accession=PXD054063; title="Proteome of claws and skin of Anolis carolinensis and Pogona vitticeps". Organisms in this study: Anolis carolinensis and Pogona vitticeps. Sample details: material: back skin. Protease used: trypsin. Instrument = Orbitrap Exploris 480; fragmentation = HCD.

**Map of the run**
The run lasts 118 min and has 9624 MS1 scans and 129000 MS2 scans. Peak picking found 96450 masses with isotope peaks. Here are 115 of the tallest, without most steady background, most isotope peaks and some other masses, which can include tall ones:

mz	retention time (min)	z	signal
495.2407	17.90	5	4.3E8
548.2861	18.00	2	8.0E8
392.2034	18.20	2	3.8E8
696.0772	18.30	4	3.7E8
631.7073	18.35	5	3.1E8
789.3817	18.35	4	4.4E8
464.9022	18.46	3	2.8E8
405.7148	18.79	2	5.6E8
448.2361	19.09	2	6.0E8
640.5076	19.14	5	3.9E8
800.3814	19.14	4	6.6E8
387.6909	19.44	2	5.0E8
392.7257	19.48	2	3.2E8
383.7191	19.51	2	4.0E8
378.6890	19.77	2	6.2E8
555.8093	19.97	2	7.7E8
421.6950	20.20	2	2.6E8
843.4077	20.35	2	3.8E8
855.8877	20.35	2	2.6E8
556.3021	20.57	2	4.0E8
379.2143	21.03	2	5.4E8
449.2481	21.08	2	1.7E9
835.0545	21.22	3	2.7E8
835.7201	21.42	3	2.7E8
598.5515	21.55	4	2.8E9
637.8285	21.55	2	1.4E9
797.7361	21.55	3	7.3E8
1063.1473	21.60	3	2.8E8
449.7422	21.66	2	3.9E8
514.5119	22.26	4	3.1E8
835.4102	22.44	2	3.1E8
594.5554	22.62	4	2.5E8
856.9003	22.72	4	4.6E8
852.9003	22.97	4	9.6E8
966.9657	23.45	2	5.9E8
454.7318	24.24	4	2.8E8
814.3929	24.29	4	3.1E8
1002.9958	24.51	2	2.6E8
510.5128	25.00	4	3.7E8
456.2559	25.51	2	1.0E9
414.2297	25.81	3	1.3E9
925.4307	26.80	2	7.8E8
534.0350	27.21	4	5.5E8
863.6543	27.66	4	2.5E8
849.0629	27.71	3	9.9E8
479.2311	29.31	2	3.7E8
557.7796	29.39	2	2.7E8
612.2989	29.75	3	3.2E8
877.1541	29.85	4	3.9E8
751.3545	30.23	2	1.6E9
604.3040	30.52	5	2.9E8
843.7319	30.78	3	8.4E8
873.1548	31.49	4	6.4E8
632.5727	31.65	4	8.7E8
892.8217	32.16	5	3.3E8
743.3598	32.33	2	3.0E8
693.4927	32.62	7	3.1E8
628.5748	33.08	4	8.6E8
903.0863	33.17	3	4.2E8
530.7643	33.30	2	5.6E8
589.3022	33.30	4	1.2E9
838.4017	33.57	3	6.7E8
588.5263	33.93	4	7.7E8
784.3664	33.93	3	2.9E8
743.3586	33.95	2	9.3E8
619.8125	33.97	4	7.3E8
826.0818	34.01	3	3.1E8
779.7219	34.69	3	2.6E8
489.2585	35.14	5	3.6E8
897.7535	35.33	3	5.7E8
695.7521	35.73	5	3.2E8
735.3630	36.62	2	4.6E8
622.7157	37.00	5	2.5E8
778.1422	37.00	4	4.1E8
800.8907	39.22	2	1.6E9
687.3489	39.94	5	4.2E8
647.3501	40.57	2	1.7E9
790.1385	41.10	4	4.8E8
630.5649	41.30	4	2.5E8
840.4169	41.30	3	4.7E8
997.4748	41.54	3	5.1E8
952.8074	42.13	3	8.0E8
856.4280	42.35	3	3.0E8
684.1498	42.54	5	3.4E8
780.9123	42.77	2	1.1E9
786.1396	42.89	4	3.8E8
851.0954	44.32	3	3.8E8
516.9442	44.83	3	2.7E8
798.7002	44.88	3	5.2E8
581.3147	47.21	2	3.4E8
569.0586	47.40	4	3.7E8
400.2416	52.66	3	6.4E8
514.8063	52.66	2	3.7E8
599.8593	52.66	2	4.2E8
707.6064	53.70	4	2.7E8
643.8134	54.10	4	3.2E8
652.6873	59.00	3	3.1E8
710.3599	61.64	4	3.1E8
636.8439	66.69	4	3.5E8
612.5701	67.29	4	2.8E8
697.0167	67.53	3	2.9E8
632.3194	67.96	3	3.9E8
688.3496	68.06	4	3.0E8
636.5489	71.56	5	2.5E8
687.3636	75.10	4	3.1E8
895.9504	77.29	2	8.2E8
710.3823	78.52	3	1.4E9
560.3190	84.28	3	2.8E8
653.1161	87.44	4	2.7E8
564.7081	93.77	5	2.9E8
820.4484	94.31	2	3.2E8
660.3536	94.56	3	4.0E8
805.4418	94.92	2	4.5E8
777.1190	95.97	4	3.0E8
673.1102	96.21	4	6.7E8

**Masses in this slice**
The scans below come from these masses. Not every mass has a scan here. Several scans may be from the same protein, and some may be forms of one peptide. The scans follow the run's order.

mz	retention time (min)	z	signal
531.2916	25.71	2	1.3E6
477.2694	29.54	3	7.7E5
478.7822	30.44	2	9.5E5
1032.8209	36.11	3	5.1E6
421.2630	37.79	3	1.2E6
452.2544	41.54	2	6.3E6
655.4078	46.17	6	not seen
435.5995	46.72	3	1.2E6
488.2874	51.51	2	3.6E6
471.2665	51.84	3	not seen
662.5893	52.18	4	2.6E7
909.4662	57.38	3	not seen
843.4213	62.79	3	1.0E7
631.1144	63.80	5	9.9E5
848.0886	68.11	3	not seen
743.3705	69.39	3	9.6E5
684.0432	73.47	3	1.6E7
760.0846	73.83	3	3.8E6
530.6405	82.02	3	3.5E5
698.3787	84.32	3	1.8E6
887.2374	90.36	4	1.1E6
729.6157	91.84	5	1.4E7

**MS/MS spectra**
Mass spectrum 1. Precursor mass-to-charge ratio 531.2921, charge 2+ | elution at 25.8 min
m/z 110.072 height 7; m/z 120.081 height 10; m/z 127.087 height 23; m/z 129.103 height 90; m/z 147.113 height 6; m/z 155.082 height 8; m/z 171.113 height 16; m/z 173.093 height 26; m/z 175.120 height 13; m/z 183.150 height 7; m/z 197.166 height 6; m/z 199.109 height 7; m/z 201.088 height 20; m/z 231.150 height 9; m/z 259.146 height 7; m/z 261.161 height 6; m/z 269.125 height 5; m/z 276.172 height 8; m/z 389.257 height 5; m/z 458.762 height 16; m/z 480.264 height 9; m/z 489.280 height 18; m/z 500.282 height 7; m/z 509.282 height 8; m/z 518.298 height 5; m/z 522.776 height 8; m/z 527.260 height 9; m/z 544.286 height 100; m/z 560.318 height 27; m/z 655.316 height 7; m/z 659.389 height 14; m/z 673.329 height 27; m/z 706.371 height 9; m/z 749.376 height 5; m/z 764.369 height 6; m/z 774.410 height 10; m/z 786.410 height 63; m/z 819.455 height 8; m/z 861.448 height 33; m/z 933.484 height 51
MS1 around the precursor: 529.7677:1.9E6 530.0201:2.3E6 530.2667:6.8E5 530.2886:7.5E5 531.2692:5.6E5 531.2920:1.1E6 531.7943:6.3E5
Ranked matches:
1) KFLEPGSQR, probability 99%
Fragment annotation: y5 at 544.286 | y7 at 786.410 | y8 at 933.484 | y6 at 673.329 | internal-PG-CO at 127.087 | y1 at 175.120 | imm. F at 120.081 | y5-NH3 at 527.260 | b2 at 276.172 | internal-PG at 155.082 | precursor-NH3 2+ at 522.776 | b2-NH3 at 259.146 | y6-H2O at 655.316 | internal-FL at 261.161 | b3 at 389.257 | b4 at 518.298

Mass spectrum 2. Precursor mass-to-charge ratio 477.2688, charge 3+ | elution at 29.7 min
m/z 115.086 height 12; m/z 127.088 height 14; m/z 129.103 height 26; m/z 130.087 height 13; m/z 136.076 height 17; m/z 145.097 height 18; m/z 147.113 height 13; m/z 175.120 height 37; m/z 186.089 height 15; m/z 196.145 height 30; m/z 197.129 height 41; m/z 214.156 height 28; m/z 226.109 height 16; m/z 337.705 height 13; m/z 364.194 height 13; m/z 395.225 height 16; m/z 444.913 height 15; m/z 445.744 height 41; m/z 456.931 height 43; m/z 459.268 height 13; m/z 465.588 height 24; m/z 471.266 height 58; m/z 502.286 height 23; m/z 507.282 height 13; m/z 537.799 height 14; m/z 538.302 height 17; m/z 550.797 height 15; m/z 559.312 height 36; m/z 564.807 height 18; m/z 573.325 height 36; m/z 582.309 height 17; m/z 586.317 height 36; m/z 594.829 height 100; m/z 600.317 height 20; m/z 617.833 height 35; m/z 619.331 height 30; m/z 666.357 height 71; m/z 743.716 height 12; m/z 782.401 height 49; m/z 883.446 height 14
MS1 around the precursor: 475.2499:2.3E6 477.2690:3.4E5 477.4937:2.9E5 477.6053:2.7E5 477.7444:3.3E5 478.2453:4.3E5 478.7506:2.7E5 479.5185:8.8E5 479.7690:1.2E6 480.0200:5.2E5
Ranked matches:
1) QLANITDRATK(carb)R, probability 85%
Fragment annotation: y10 2+ at 594.829 | precursor-H2O 3+ at 471.266 | y7 2+ at 445.744 | y1 at 175.120 | y10-NH3 2+ at 586.317 | y9 2+ at 559.312 | b11-H2O 2+ at 619.331 | a2 at 214.156 | y8 2+ at 502.286 | y6 2+ at 395.225 | y9-NH3 2+ at 550.797 | internal-AN at 186.089 | y5 2+ at 337.705

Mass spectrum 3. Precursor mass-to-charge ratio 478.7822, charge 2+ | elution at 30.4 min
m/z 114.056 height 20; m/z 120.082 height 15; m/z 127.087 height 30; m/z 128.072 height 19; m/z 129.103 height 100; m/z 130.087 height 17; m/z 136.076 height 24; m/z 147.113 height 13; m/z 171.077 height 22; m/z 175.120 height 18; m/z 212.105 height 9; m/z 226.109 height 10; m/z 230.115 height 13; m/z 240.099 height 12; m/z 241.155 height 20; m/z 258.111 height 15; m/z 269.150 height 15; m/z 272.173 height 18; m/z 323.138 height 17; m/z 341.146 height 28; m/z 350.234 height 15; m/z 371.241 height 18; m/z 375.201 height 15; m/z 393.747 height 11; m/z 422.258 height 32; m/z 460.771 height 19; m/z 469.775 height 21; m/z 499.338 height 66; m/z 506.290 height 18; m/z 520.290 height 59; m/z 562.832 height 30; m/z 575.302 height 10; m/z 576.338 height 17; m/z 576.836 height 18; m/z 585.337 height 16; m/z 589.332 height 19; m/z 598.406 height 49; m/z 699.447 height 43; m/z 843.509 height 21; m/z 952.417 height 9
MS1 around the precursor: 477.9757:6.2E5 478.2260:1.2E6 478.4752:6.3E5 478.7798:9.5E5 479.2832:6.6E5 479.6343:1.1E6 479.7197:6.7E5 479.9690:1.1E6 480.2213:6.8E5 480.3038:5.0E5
Ranked matches:
1) (ac)-AGSTVKVPR, probability 99%
Fragment annotation: y4 at 499.338 | y5 at 598.406 | y8 2+ at 422.258 | b4-H2O at 341.146 | b2 at 171.077 | y8 at 843.509 | precursor-H2O 2+ at 469.775 | b1 at 114.056 | y3 at 371.241 | y1 at 175.120 | y2 at 272.173 | y6 2+ at 350.234 | b3 at 258.111 | a3 at 230.115 | b3-H2O at 240.099 | y7 2+ at 393.747

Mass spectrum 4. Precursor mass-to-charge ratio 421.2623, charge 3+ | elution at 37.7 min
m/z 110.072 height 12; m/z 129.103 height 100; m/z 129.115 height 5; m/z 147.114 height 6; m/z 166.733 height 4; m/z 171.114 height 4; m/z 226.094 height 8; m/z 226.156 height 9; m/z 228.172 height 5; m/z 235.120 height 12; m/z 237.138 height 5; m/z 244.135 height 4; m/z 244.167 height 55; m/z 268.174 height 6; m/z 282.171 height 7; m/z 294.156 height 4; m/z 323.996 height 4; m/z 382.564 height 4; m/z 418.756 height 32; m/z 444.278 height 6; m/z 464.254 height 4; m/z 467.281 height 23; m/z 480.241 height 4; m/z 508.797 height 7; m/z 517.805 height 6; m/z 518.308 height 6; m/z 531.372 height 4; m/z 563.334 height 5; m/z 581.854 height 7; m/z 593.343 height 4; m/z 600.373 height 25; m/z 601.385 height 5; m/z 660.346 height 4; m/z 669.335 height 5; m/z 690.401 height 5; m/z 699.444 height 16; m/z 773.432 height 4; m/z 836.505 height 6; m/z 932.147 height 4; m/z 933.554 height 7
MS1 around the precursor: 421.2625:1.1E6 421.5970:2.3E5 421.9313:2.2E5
Ranked matches:
1) VKTPHVGVSLPK, probability 99%
Fragment annotation: y1-H2O at 129.103 | y2 at 244.167 | y8 2+ at 418.756 | y6 at 600.373 | y9 2+ at 467.281 | y7 at 699.444 | internal-PH at 235.120 | imm. H at 110.072 | y2-H2O at 226.156 | y11 2+ at 581.854 | b5 2+ at 282.171 | y10-H2O 2+ at 508.797 | y9 at 933.554 | y1 at 147.114 | y10 2+ isotope at 518.308 | y8 at 836.505 | y10 2+ at 517.805 | y4 at 444.278 | b2 at 228.172 | internal-HV at 237.138 | b5 at 563.334 | internal-HVG at 294.156

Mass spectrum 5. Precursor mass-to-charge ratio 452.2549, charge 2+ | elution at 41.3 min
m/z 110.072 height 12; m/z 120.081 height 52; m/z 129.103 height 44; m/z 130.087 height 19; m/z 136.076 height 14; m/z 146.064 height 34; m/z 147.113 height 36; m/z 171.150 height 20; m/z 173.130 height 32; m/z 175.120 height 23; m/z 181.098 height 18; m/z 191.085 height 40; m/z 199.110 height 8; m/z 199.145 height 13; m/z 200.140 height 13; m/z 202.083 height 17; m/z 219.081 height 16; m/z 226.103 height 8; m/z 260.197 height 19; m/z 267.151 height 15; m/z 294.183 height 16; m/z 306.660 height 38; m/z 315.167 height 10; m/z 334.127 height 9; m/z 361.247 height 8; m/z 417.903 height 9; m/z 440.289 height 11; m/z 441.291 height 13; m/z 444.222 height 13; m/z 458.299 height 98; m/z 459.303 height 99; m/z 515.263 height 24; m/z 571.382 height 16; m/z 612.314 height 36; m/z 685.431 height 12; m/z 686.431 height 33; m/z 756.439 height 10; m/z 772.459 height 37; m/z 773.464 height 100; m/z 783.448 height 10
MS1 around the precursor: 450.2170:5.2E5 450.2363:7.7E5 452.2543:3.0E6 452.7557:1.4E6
Ranked matches:
1) MSNIPTIK, probability 99%
Fragment annotation: y4 at 458.299 | y1-H2O at 129.103 | a2 at 191.085 | y7 at 772.459 | y1 at 147.113 | y2 at 260.197 | y1-NH3 at 130.087 | y5 at 571.382 | b2 at 219.081 | y6 at 685.431 | y4-H2O at 440.289 | internal-SNI at 315.167 | y3 at 361.247

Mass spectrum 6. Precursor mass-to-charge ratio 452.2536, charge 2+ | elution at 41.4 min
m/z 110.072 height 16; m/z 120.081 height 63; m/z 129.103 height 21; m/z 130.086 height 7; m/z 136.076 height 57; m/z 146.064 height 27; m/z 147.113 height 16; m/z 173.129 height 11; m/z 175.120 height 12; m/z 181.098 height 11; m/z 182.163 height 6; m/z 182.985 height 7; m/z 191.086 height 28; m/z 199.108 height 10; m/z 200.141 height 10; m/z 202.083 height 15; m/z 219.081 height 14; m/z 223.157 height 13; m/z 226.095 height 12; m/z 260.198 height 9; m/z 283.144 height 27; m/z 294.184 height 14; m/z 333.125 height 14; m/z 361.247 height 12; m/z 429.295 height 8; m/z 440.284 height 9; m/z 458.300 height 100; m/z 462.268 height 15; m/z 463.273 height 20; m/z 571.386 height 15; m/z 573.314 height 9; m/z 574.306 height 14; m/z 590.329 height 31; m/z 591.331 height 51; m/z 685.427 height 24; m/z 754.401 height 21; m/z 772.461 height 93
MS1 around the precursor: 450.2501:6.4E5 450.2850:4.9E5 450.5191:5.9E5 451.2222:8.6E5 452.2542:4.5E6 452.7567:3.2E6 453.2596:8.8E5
Same precursor as scan 5 and at about the same time. The peaks in common include that scan's b2, y1, y2, y3, y4, y5, y6 and y7.
Ranked matches:
1) MSNIPTIK, probability 99%
Fragment annotation: y4 at 458.300 | y7 at 772.461 | a2 at 191.086 | y6 at 685.427 | y1-H2O at 129.103 | y1 at 147.113 | internal-SN at 202.083 | y5 at 571.386 | b3 at 333.125 | b2 at 219.081 | y3 at 361.247 | internal-PT-H2O at 181.098 | internal-PT at 199.108 | y2 at 260.198 | y1-NH3 at 130.086

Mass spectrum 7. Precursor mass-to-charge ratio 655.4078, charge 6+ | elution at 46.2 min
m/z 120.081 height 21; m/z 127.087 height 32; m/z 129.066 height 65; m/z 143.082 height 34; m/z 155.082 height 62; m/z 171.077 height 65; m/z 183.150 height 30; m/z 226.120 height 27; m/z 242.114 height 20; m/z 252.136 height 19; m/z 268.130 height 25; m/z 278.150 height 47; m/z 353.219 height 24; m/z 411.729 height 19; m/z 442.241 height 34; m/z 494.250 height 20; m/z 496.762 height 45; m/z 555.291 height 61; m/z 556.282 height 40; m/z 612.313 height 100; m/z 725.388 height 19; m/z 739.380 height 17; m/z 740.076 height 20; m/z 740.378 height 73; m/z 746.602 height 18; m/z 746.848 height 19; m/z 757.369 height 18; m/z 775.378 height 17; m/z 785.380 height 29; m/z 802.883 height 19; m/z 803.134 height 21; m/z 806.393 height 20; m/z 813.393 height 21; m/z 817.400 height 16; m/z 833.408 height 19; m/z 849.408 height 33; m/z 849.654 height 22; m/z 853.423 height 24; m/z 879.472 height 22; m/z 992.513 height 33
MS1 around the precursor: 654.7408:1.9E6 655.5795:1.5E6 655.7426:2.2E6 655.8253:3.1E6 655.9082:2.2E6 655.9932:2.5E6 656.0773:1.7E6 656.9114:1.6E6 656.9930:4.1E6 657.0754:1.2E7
Ranked matches: unassigned

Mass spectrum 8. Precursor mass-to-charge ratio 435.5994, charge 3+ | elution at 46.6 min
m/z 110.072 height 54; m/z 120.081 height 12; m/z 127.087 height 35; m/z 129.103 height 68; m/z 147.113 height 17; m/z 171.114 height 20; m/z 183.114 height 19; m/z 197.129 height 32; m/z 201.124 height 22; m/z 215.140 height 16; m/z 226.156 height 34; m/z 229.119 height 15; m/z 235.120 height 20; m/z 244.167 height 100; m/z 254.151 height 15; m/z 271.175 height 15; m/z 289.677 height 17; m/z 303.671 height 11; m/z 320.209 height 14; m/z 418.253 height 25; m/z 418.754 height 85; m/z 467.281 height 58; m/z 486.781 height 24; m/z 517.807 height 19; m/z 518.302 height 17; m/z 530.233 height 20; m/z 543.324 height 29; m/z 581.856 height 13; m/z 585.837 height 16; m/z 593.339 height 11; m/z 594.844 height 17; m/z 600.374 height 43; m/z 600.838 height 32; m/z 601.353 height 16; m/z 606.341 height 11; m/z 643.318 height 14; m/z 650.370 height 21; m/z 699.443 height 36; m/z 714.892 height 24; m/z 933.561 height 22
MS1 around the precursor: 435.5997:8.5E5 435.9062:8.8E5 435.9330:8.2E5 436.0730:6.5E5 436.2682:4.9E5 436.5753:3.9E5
Ranked matches:
1) (carb)-VKTPHVGVSLPK, probability 50%
2) VK(carb)TPHVGVSLPK, probability 35%
Fragment annotation under the best match: y2 at 244.167 | y8 2+ at 418.754 | y1-H2O at 129.103 | y9 2+ at 467.281 | imm. H at 110.072 | y6 at 600.374 | y7 at 699.443 | b2-H2O 2+ at 127.087 | y2-H2O at 226.156 | y9 at 933.561 | internal-SL at 201.124 | internal-PH at 235.120 | y10 2+ at 517.807 | internal-SL-H2O at 183.114 | y1 at 147.113 | b2-NH3 at 254.151 | b2 at 271.175 | y11 2+ at 581.856 | b5 at 606.341 | b5 2+ at 303.671

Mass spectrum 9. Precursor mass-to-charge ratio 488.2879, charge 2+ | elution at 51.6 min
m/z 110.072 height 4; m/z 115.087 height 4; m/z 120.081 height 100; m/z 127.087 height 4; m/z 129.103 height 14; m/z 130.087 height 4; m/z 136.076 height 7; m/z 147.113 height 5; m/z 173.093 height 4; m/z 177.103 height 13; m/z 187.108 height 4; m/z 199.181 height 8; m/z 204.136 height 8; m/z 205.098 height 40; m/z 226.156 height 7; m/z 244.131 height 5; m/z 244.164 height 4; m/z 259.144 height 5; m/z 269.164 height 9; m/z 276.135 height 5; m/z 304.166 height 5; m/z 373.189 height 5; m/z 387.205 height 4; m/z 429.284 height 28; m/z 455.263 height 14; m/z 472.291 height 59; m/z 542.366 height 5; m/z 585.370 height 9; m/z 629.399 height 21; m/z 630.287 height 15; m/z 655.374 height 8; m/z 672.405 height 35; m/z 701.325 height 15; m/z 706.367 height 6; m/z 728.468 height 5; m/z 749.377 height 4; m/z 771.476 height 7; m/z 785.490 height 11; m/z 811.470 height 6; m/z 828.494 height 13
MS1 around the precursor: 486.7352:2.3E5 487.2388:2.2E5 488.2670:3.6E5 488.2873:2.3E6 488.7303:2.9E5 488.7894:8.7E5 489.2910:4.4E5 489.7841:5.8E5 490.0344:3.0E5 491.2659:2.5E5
Ranked matches:
1) FGVSLPK(carb)GK, probability 90%
Fragment annotation: imm. F at 120.081 | y4 at 472.291 | b2 at 205.098 | y6 at 672.405 | y1-H2O at 129.103 | y4-NH3 at 455.263 | a2 at 177.103 | y8 at 828.494 | internal-PK(carb) at 269.164 | y5 at 585.370 | y2 at 204.136 | y6-NH3 at 655.374 | y7 at 771.476 | y8-NH3 at 811.470 | b4-H2O at 373.189 | y1 at 147.113 | b3 at 304.166 | internal-GVS at 244.131 | y1-NH3 at 130.087 | y2-NH3 at 187.108

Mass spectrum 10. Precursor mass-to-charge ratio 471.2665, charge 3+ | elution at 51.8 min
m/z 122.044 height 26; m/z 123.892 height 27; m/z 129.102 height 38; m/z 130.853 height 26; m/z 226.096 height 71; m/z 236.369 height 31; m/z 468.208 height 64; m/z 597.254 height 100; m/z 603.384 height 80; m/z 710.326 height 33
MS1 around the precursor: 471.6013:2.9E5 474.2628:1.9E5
Ranked matches: unidentified

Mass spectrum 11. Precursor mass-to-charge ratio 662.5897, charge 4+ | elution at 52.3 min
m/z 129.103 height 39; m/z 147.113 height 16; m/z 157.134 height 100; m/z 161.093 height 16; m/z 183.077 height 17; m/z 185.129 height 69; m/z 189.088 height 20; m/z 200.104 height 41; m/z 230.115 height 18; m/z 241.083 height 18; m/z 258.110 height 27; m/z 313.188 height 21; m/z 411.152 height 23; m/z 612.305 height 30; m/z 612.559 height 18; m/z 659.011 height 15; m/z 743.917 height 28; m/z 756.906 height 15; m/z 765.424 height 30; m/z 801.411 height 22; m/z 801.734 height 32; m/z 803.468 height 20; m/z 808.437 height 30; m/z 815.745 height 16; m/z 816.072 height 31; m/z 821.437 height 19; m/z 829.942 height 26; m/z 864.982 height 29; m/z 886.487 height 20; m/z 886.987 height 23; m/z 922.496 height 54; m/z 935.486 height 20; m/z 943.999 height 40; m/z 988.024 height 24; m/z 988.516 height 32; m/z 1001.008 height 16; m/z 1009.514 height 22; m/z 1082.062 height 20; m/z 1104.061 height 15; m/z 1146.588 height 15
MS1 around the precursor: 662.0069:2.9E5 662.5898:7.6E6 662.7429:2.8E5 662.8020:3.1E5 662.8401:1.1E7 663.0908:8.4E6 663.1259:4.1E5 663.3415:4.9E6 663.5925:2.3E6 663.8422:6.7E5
Ranked matches: none found

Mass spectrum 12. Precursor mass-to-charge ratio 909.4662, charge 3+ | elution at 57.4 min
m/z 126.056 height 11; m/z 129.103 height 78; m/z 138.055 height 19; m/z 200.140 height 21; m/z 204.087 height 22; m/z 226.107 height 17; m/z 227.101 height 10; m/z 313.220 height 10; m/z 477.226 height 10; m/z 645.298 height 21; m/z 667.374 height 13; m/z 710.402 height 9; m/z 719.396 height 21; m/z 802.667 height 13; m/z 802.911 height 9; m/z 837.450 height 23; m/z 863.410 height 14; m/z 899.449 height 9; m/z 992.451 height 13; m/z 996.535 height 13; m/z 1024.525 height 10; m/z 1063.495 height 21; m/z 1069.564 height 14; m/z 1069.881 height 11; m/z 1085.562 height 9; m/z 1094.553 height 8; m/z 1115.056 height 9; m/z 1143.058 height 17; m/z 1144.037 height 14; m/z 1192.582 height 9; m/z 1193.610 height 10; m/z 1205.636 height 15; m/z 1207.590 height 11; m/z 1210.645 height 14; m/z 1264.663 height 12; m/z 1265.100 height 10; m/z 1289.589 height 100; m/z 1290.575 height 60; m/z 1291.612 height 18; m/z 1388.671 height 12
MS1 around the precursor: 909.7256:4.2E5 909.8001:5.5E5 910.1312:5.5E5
Ranked matches:
1) AKLEGPEAEVSVKVPEAEGSIEGGGMR, probability 45%
2) AKIEGPEAEVSVKVPEAEGSIEGGGMR, probability 45%
Fragment annotation under the best match: y13 at 1289.589 | y13 2+ at 645.298 | y11 at 1063.495 | b2 at 200.140 | b14 2+ at 719.396 | y23 2+ at 1143.058 | b12 at 1210.645 | y9 at 863.410 | a10 at 996.535 | y10 at 992.451 | y14 at 1388.671 | y24 2+ at 1207.590 | b10 at 1024.525 | b3 at 313.220 | b12-NH3 at 1193.610 | y5 at 477.226 | b14-H2O 2+ at 710.402 | b11-NH3 at 1094.553

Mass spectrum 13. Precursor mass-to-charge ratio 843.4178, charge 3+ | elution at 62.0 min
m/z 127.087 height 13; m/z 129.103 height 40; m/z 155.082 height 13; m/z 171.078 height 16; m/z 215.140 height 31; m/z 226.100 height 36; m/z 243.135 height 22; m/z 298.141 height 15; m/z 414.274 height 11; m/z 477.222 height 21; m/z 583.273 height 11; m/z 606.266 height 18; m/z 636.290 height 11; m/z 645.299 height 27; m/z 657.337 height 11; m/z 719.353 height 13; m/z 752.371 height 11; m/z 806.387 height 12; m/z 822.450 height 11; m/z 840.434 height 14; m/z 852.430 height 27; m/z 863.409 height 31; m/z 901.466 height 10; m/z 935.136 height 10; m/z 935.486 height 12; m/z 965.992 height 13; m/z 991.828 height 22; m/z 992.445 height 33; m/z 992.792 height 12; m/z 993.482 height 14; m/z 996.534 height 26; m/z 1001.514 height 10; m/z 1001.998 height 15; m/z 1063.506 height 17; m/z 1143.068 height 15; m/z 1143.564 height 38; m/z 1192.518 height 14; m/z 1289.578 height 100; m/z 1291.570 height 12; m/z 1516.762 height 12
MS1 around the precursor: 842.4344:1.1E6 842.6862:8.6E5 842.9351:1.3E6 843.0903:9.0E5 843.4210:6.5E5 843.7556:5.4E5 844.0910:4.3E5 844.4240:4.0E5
Ranked matches:
1) LEGPEAEVSVKVPEAEGSIEGGGMR isolated at M+1, probability 50%
2) IEGPEAEVSVKVPEAEGSIEGGGMR isolated at M+1, probability 50%
Fragment annotation under the best match: y13 at 1289.578 | y23 2+ isotope at 1143.564 | y10 at 992.445 | a2 at 215.140 | y9 at 863.409 | b17-H2O 2+ at 852.430 | y13 2+ at 645.299 | b2 at 243.135 | y5 at 477.222 | y6 at 606.266 | y11 at 1063.506 | y23 2+ at 1143.068 | internal-PEA at 298.141 | y12 at 1192.518 | b10-H2O at 993.482 | y19 2+ at 965.992 | y7 at 719.353 | internal-GP-CO at 127.087 | internal-GP at 155.082 | y15 at 1516.762 | y8 at 806.387 | y13-H2O 2+ at 636.290 | internal-VSVK at 414.274 | y20 2+ at 1001.514 | y18 2+ at 901.466

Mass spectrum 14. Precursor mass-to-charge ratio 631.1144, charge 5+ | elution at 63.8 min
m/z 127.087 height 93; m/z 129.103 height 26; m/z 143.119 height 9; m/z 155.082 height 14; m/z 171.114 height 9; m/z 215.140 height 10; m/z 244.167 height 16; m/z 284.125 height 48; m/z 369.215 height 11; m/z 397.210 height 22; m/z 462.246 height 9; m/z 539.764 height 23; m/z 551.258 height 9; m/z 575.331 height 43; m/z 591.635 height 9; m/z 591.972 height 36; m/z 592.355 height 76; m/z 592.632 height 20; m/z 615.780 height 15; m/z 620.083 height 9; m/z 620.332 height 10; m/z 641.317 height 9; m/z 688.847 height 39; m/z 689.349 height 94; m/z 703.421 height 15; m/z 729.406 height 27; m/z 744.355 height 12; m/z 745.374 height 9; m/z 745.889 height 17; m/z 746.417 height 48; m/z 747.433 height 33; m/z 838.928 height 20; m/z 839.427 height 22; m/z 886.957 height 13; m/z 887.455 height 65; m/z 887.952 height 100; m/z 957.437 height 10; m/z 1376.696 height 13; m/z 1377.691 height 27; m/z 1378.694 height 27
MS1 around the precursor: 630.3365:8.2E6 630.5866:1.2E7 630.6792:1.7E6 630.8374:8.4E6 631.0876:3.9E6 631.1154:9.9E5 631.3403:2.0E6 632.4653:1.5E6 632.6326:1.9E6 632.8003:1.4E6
Ranked matches:
1) LEGPEAEVSVKVPEAEGSIEGGGMRMHMPK, probability 30%
2) IEGPEAEVSVKVPEAEGSIEGGGMRMHMPK, probability 30%
Fragment annotation under the best match: y1-H2O at 129.103 | b4 at 397.210 | y2 at 244.167 | y11 2+ at 615.780 | y14 2+ at 744.355 | a4 at 369.215 | a2 at 215.140 | y18 2+ at 957.437 | y10 2+ at 551.258

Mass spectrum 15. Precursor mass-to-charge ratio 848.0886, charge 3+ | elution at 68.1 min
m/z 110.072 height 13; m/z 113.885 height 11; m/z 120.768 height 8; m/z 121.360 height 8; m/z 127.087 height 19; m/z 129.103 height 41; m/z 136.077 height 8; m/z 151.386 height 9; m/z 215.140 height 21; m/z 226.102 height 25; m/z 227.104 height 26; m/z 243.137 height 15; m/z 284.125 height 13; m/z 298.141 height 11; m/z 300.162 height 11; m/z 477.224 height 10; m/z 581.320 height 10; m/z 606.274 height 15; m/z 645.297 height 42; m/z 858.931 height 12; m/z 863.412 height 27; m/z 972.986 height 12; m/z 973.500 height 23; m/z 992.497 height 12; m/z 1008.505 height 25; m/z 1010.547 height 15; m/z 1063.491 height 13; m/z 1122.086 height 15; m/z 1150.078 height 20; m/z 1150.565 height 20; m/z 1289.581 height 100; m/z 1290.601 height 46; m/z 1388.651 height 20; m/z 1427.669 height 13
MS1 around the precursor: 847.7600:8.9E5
Ranked matches:
1) LEGPEAEVSIKVPEAEGSIEGGGMR isolated at M+1, probability 90%
Fragment annotation: y13 at 1289.581 | y13 2+ at 645.297 | y9 at 863.412 | internal-PE at 227.104 | y20 2+ at 1008.505 | a2 at 215.140 | y14 at 1388.651 | y23 2+ at 1150.078 | y6 at 606.274 | b2 at 243.137 | internal-EGP at 284.125 | y11 at 1063.491 | y17 2+ at 858.931 | y19 2+ at 972.986 | internal-PEA at 298.141 | y5 at 477.224

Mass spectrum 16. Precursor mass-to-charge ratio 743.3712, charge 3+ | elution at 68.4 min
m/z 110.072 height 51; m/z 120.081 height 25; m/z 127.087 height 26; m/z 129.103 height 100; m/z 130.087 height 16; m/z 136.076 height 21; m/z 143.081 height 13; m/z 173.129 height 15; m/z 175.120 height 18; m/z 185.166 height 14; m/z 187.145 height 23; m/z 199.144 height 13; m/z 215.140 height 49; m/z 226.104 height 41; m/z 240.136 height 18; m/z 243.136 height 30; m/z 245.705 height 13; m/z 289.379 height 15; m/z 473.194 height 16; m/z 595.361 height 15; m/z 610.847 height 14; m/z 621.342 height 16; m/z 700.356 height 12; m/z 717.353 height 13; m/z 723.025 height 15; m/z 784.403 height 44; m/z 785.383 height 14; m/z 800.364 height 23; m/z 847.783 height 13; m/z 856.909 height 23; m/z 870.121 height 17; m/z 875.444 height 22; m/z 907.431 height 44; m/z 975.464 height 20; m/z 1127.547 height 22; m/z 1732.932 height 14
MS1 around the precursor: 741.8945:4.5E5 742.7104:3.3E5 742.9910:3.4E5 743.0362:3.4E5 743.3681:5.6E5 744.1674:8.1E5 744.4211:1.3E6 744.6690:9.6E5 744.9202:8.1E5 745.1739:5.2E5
Ranked matches: unassigned

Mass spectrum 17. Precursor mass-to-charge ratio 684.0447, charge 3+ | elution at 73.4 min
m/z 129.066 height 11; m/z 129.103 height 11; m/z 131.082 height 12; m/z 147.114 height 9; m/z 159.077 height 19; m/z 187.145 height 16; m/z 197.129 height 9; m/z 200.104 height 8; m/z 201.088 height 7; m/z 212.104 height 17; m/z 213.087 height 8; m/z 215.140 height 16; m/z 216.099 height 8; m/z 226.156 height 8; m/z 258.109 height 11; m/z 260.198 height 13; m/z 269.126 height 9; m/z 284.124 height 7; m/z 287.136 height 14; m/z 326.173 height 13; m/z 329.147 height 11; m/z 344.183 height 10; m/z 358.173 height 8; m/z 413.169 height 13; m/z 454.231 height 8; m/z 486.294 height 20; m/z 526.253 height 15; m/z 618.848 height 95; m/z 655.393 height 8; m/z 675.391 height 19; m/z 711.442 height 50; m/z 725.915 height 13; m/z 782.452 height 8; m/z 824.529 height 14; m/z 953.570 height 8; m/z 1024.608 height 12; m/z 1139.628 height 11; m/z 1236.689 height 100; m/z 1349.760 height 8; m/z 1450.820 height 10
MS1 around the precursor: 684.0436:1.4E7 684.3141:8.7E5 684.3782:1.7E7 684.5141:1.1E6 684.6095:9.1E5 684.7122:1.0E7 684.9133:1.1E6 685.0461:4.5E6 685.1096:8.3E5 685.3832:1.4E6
Ranked matches:
1) ASAGAEITLPDAELPKPELK, probability 99%
Fragment annotation: y11 at 1236.689 | y11 2+ at 618.848 | y6 at 711.442 | y4 at 486.294 | y12 2+ at 675.391 | b2 at 159.077 | b3-H2O at 212.104 | internal-IT-CO at 187.145 | internal-IT at 215.140 | internal-PDAEL at 526.253 | b4 at 287.136 | y7 at 824.529 | internal-LPD at 326.173 | internal-PDAE at 413.169 | y13 2+ at 725.915 | y2 at 260.198 | y9 at 1024.608 | a2 at 131.082 | internal-AG at 129.066 | internal-GAE at 258.109 | y1-H2O at 129.103 | y10 at 1139.628 | internal-AGAE at 329.147 | internal-EIT at 344.183 | y13 at 1450.820 | y1 at 147.114 | internal-IT-H2O at 197.129 | b4-H2O at 269.126 | y14 2+ at 782.452 | internal-SAG at 216.099 | internal-PD at 213.087 | y12 at 1349.760 | internal-AGA at 200.104 | internal-PK at 226.156 | b5 at 358.173 | y8 at 953.570 | internal-AE at 201.088 | internal-PDA at 284.124

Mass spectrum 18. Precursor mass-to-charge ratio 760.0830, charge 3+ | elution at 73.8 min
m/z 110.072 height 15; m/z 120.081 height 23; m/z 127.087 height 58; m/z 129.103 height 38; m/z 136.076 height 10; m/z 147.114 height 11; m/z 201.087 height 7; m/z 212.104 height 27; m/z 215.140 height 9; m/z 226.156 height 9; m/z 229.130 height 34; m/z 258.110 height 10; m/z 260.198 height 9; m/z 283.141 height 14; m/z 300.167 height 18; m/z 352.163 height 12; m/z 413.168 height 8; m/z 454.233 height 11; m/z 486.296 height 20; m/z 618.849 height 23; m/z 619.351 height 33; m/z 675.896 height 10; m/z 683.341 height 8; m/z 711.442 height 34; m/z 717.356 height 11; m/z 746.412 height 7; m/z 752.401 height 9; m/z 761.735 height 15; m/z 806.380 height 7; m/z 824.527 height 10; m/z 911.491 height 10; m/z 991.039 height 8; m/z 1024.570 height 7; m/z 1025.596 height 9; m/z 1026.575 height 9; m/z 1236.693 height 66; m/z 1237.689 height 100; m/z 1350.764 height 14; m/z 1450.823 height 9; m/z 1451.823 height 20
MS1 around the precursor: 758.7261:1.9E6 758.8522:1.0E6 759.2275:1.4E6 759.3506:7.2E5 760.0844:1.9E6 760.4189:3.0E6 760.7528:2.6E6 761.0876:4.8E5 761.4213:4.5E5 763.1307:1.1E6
Ranked matches:
1) GK(carb)ASAGAEITLPDAELPKPELK, probability 40%
Fragment annotation: y11 isotope at 1237.689 | y11 at 1236.693 | y1-H2O at 129.103 | b2 at 229.130 | y6 at 711.442 | y11 2+ isotope at 619.351 | b2-NH3 at 212.104 | y11 2+ at 618.849 | y4 at 486.296 | b3 at 300.167 | b3-NH3 at 283.141 | y1 at 147.114 | internal-GAE at 258.110 | y7 at 824.527 | y2 at 260.198 | y13 at 1450.823 | internal-PDAE at 413.168

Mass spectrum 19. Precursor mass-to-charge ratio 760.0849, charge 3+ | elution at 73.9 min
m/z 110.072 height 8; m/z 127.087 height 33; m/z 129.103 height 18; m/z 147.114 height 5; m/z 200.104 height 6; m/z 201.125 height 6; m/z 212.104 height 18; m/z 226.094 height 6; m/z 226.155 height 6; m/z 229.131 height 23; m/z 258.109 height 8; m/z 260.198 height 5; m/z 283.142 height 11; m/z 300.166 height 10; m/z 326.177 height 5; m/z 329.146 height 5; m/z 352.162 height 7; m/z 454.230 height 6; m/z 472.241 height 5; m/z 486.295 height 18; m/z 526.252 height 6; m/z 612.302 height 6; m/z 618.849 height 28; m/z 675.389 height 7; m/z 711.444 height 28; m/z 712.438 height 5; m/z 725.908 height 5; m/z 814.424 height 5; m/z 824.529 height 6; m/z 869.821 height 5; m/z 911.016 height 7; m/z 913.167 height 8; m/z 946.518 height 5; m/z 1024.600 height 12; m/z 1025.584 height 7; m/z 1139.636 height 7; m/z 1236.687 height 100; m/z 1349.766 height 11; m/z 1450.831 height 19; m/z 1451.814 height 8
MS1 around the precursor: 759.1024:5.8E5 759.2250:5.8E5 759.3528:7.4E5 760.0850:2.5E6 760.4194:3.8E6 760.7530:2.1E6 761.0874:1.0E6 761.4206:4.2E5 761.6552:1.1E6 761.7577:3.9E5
Relative to scan 17, this peptide measures about 228.12 Da heavier. The peaks in common include that scan's y9, y10, y11, y11 2+, y12, y12 2+, y13 and y13 2+.
Ranked matches:
1) GK(carb)ASAGAEITLPDAELPKPELK, probability 85%
Fragment annotation: y11 at 1236.687 | y11 2+ at 618.849 | y6 at 711.444 | b2 at 229.131 | y13 at 1450.831 | y4 at 486.295 | y1-H2O at 129.103 | b2-NH3 at 212.104 | y9 at 1024.600 | b3-NH3 at 283.142 | y12 at 1349.766 | b3 at 300.166 | internal-GAE at 258.109 | y17 2+ at 911.016 | y12 2+ at 675.389 | y10 at 1139.636 | y7 at 824.529 | internal-PK at 226.155 | internal-PDAEL at 526.252 | internal-AGA at 200.104 | y2 at 260.198 | y13 2+ at 725.908 | y18 2+ at 946.518 | y1 at 147.114 | internal-AGAE at 329.146

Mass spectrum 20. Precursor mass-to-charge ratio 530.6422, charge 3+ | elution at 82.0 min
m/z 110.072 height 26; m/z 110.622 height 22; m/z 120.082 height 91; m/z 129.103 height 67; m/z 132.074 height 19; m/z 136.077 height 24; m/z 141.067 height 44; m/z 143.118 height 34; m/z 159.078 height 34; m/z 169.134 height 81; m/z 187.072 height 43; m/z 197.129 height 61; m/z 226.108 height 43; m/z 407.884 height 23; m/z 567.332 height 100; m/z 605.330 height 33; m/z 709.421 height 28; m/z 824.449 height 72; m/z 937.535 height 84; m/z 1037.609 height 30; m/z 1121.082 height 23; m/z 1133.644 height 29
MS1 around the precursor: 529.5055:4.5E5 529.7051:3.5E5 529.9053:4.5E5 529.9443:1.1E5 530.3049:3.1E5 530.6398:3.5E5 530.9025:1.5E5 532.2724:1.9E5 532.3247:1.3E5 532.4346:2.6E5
Ranked matches:
1) ADVGLPVIDSSFKLK isolated at M+1, probability 90%
Fragment annotation: y10 2+ at 567.332 | imm. F at 120.082 | y8 at 937.535 | internal-PV-CO at 169.134 | y7 at 824.449 | y1-H2O at 129.103 | internal-PV at 197.129 | b2 at 187.072 | a2 at 159.078 | y10 at 1133.644 | y6 at 709.421

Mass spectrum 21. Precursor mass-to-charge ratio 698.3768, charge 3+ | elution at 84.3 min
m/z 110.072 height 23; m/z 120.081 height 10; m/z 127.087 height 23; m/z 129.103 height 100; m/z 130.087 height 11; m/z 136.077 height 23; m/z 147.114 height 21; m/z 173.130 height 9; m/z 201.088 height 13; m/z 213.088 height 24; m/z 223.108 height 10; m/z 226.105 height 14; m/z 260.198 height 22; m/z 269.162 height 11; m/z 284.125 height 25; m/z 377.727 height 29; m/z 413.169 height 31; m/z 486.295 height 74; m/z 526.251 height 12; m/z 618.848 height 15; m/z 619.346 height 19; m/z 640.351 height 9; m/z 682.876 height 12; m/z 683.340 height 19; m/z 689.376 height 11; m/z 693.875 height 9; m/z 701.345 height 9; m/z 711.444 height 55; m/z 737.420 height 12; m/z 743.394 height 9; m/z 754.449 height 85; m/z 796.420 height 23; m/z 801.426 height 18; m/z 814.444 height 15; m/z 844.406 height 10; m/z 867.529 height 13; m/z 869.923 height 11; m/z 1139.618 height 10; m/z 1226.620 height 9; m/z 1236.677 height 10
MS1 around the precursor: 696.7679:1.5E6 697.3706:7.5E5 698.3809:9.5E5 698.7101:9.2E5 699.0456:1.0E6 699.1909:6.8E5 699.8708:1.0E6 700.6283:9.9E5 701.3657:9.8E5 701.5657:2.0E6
Ranked matches:
1) ASAGAEITLPDAELPK(carb)PELK, probability 40%
Fragment annotation: y1-H2O at 129.103 | y6 at 754.449 | y4 at 486.295 | internal-PDAE at 413.169 | y6 2+ at 377.727 | internal-PDA at 284.125 | b9-H2O at 796.420 | y2 at 260.198 | y1 at 147.114 | b8-H2O at 683.340 | b9 at 814.444 | y7 at 867.529 | internal-PDAEL at 526.251 | y6-NH3 at 737.420 | y1-NH3 at 130.087 | b8 at 701.345 | y11 2+ at 640.351

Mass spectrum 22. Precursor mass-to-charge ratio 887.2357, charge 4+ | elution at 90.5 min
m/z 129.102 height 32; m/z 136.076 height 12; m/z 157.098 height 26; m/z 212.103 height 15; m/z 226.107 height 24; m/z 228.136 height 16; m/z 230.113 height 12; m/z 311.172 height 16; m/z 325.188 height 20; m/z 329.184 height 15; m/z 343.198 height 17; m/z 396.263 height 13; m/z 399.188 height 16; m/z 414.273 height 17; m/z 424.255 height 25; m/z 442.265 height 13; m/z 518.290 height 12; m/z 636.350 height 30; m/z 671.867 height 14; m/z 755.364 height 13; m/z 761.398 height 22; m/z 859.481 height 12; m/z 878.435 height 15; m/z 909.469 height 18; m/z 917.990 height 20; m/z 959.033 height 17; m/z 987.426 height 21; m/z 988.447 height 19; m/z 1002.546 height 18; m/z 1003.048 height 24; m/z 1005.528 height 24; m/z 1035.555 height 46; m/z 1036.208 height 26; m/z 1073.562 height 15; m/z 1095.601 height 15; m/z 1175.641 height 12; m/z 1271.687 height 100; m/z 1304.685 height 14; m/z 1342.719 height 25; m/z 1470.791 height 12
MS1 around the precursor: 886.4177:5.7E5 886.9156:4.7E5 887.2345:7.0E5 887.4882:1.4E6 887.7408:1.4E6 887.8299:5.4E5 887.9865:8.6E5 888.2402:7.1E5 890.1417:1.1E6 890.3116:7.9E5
Ranked matches:
1) VGATLPSVDVAADVKLPEAEIQAPSVELEVGEKGK, probability 90%
Fragment annotation: y12 at 1271.687 | y30 3+ at 1035.555 | a2 at 129.102 | y12 2+ at 636.350 | b2 at 157.098 | y13 at 1342.719 | b5-H2O at 424.255 | y19 2+ at 1005.528 | a5 at 414.273 | internal-DVK at 343.198 | b4-H2O at 311.172 | b3 at 228.136 | internal-PSVD at 399.188 | b4 at 329.184 | internal-GAT-H2O at 212.103 | y13 2+ at 671.867 | b5 at 442.265 | internal-GAT at 230.113 | y22 2+ at 1175.641 | y5 at 518.290 | y8 at 859.481 | y14 at 1470.791

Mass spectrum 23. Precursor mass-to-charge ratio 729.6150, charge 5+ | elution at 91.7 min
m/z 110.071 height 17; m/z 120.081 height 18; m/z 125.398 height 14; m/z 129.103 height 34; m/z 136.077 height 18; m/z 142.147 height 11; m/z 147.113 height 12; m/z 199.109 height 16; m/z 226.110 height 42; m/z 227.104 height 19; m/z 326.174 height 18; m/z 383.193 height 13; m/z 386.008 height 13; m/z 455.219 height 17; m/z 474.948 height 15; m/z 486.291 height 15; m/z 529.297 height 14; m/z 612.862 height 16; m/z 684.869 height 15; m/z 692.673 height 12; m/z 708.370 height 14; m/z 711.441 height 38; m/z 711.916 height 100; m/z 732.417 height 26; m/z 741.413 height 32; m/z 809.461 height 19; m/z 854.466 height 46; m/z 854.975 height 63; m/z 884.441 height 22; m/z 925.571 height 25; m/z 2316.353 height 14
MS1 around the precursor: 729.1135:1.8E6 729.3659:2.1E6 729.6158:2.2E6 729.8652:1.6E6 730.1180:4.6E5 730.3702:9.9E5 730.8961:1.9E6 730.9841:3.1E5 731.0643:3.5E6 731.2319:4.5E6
Ranked matches:
1) TDIKAPKVDVDVSLPEVEATLPTAEVTIPKPELK isolated at M+1, probability 90%
Fragment annotation: y13 2+ at 711.916 | b16 2+ isotope at 854.975 | b16 2+ at 854.466 | y6 at 711.441 | y1-H2O at 129.103 | b14 2+ at 741.413 | b14-H2O 2+ at 732.417 | y8 at 925.571 | internal-PE at 227.104 | internal-PT at 199.109 | y11 2+ at 612.862 | y4 at 486.291 | y13 3+ at 474.948 | b13 2+ at 684.869 | b5 at 529.297 | y1 at 147.113

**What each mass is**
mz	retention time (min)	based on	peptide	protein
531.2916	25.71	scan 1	KFLEPGSQR	Glutathione S-transferase (A0A6J0VFL9)
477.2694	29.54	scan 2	QLANITDRATK(carb)R	Glutathione S-transferase (A0A6J0VFL9)
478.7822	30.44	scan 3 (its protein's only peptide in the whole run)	(ac)-AGSTVKVPR	UBE2V2 (rests on one peptide)
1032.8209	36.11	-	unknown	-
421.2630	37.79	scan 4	VKTPHVGVSLPK	AHNAK2
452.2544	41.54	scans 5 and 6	MSNIPTIK	Glutathione S-transferase (A0A6J0VFL9)
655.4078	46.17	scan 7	unknown	-
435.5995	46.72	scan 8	(carb)-VKTPHVGVSLPK (site uncertain)	AHNAK2
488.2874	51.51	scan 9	FGVSLPK(carb)GK	AHNAK2
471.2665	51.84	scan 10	unknown	-
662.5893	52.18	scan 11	unknown	-
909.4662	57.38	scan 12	AKLEGPEAEVSVKVPEAEGSIEGGGMR (I or L uncertain)	AHNAK2
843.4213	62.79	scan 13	LEGPEAEVSVKVPEAEGSIEGGGMR isolated at M+1 (I or L uncertain)	AHNAK2
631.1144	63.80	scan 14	LEGPEAEVSVKVPEAEGSIEGGGMRMHMPK (only a guess)	AHNAK2, if the peptide is right
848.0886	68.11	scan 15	LEGPEAEVSIKVPEAEGSIEGGGMR isolated at M+1	AHNAK2
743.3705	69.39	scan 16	unknown	-
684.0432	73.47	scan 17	ASAGAEITLPDAELPKPELK	AHNAK2
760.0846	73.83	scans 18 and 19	GK(carb)ASAGAEITLPDAELPKPELK	AHNAK2
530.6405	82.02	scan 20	ADVGLPVIDSSFKLK isolated at M+1	AHNAK2
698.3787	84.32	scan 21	ASAGAEITLPDAELPK(carb)PELK (only a guess)	AHNAK2, if the peptide is right
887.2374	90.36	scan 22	VGATLPSVDVAADVKLPEAEIQAPSVELEVGEKGK	AHNAK2
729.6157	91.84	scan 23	TDIKAPKVDVDVSLPEVEATLPTAEVTIPKPELK isolated at M+1	AHNAK2

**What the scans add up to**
- Scans 1, 2, 5 and 6: 3 peptides of Glutathione S-transferase (LOC110090242, A0A6J0VFL9). These scans cover residues 120-131 and 188-204 of its 229 residues.
- Scans 4, 8, 9, 12, 13, 15, 17, 19, 20, 22 and 23: 10 peptides of Protein AHNAK2 isoform X1 (AHNAK2, A0ABM5FBR1). These scans cover residues 479-503, 519-552, 614-677, 693-704, 714-740, 4271-4295 and 5675-5689 of its 6697 residues. Scans 14, 18 and 21 may belong here too.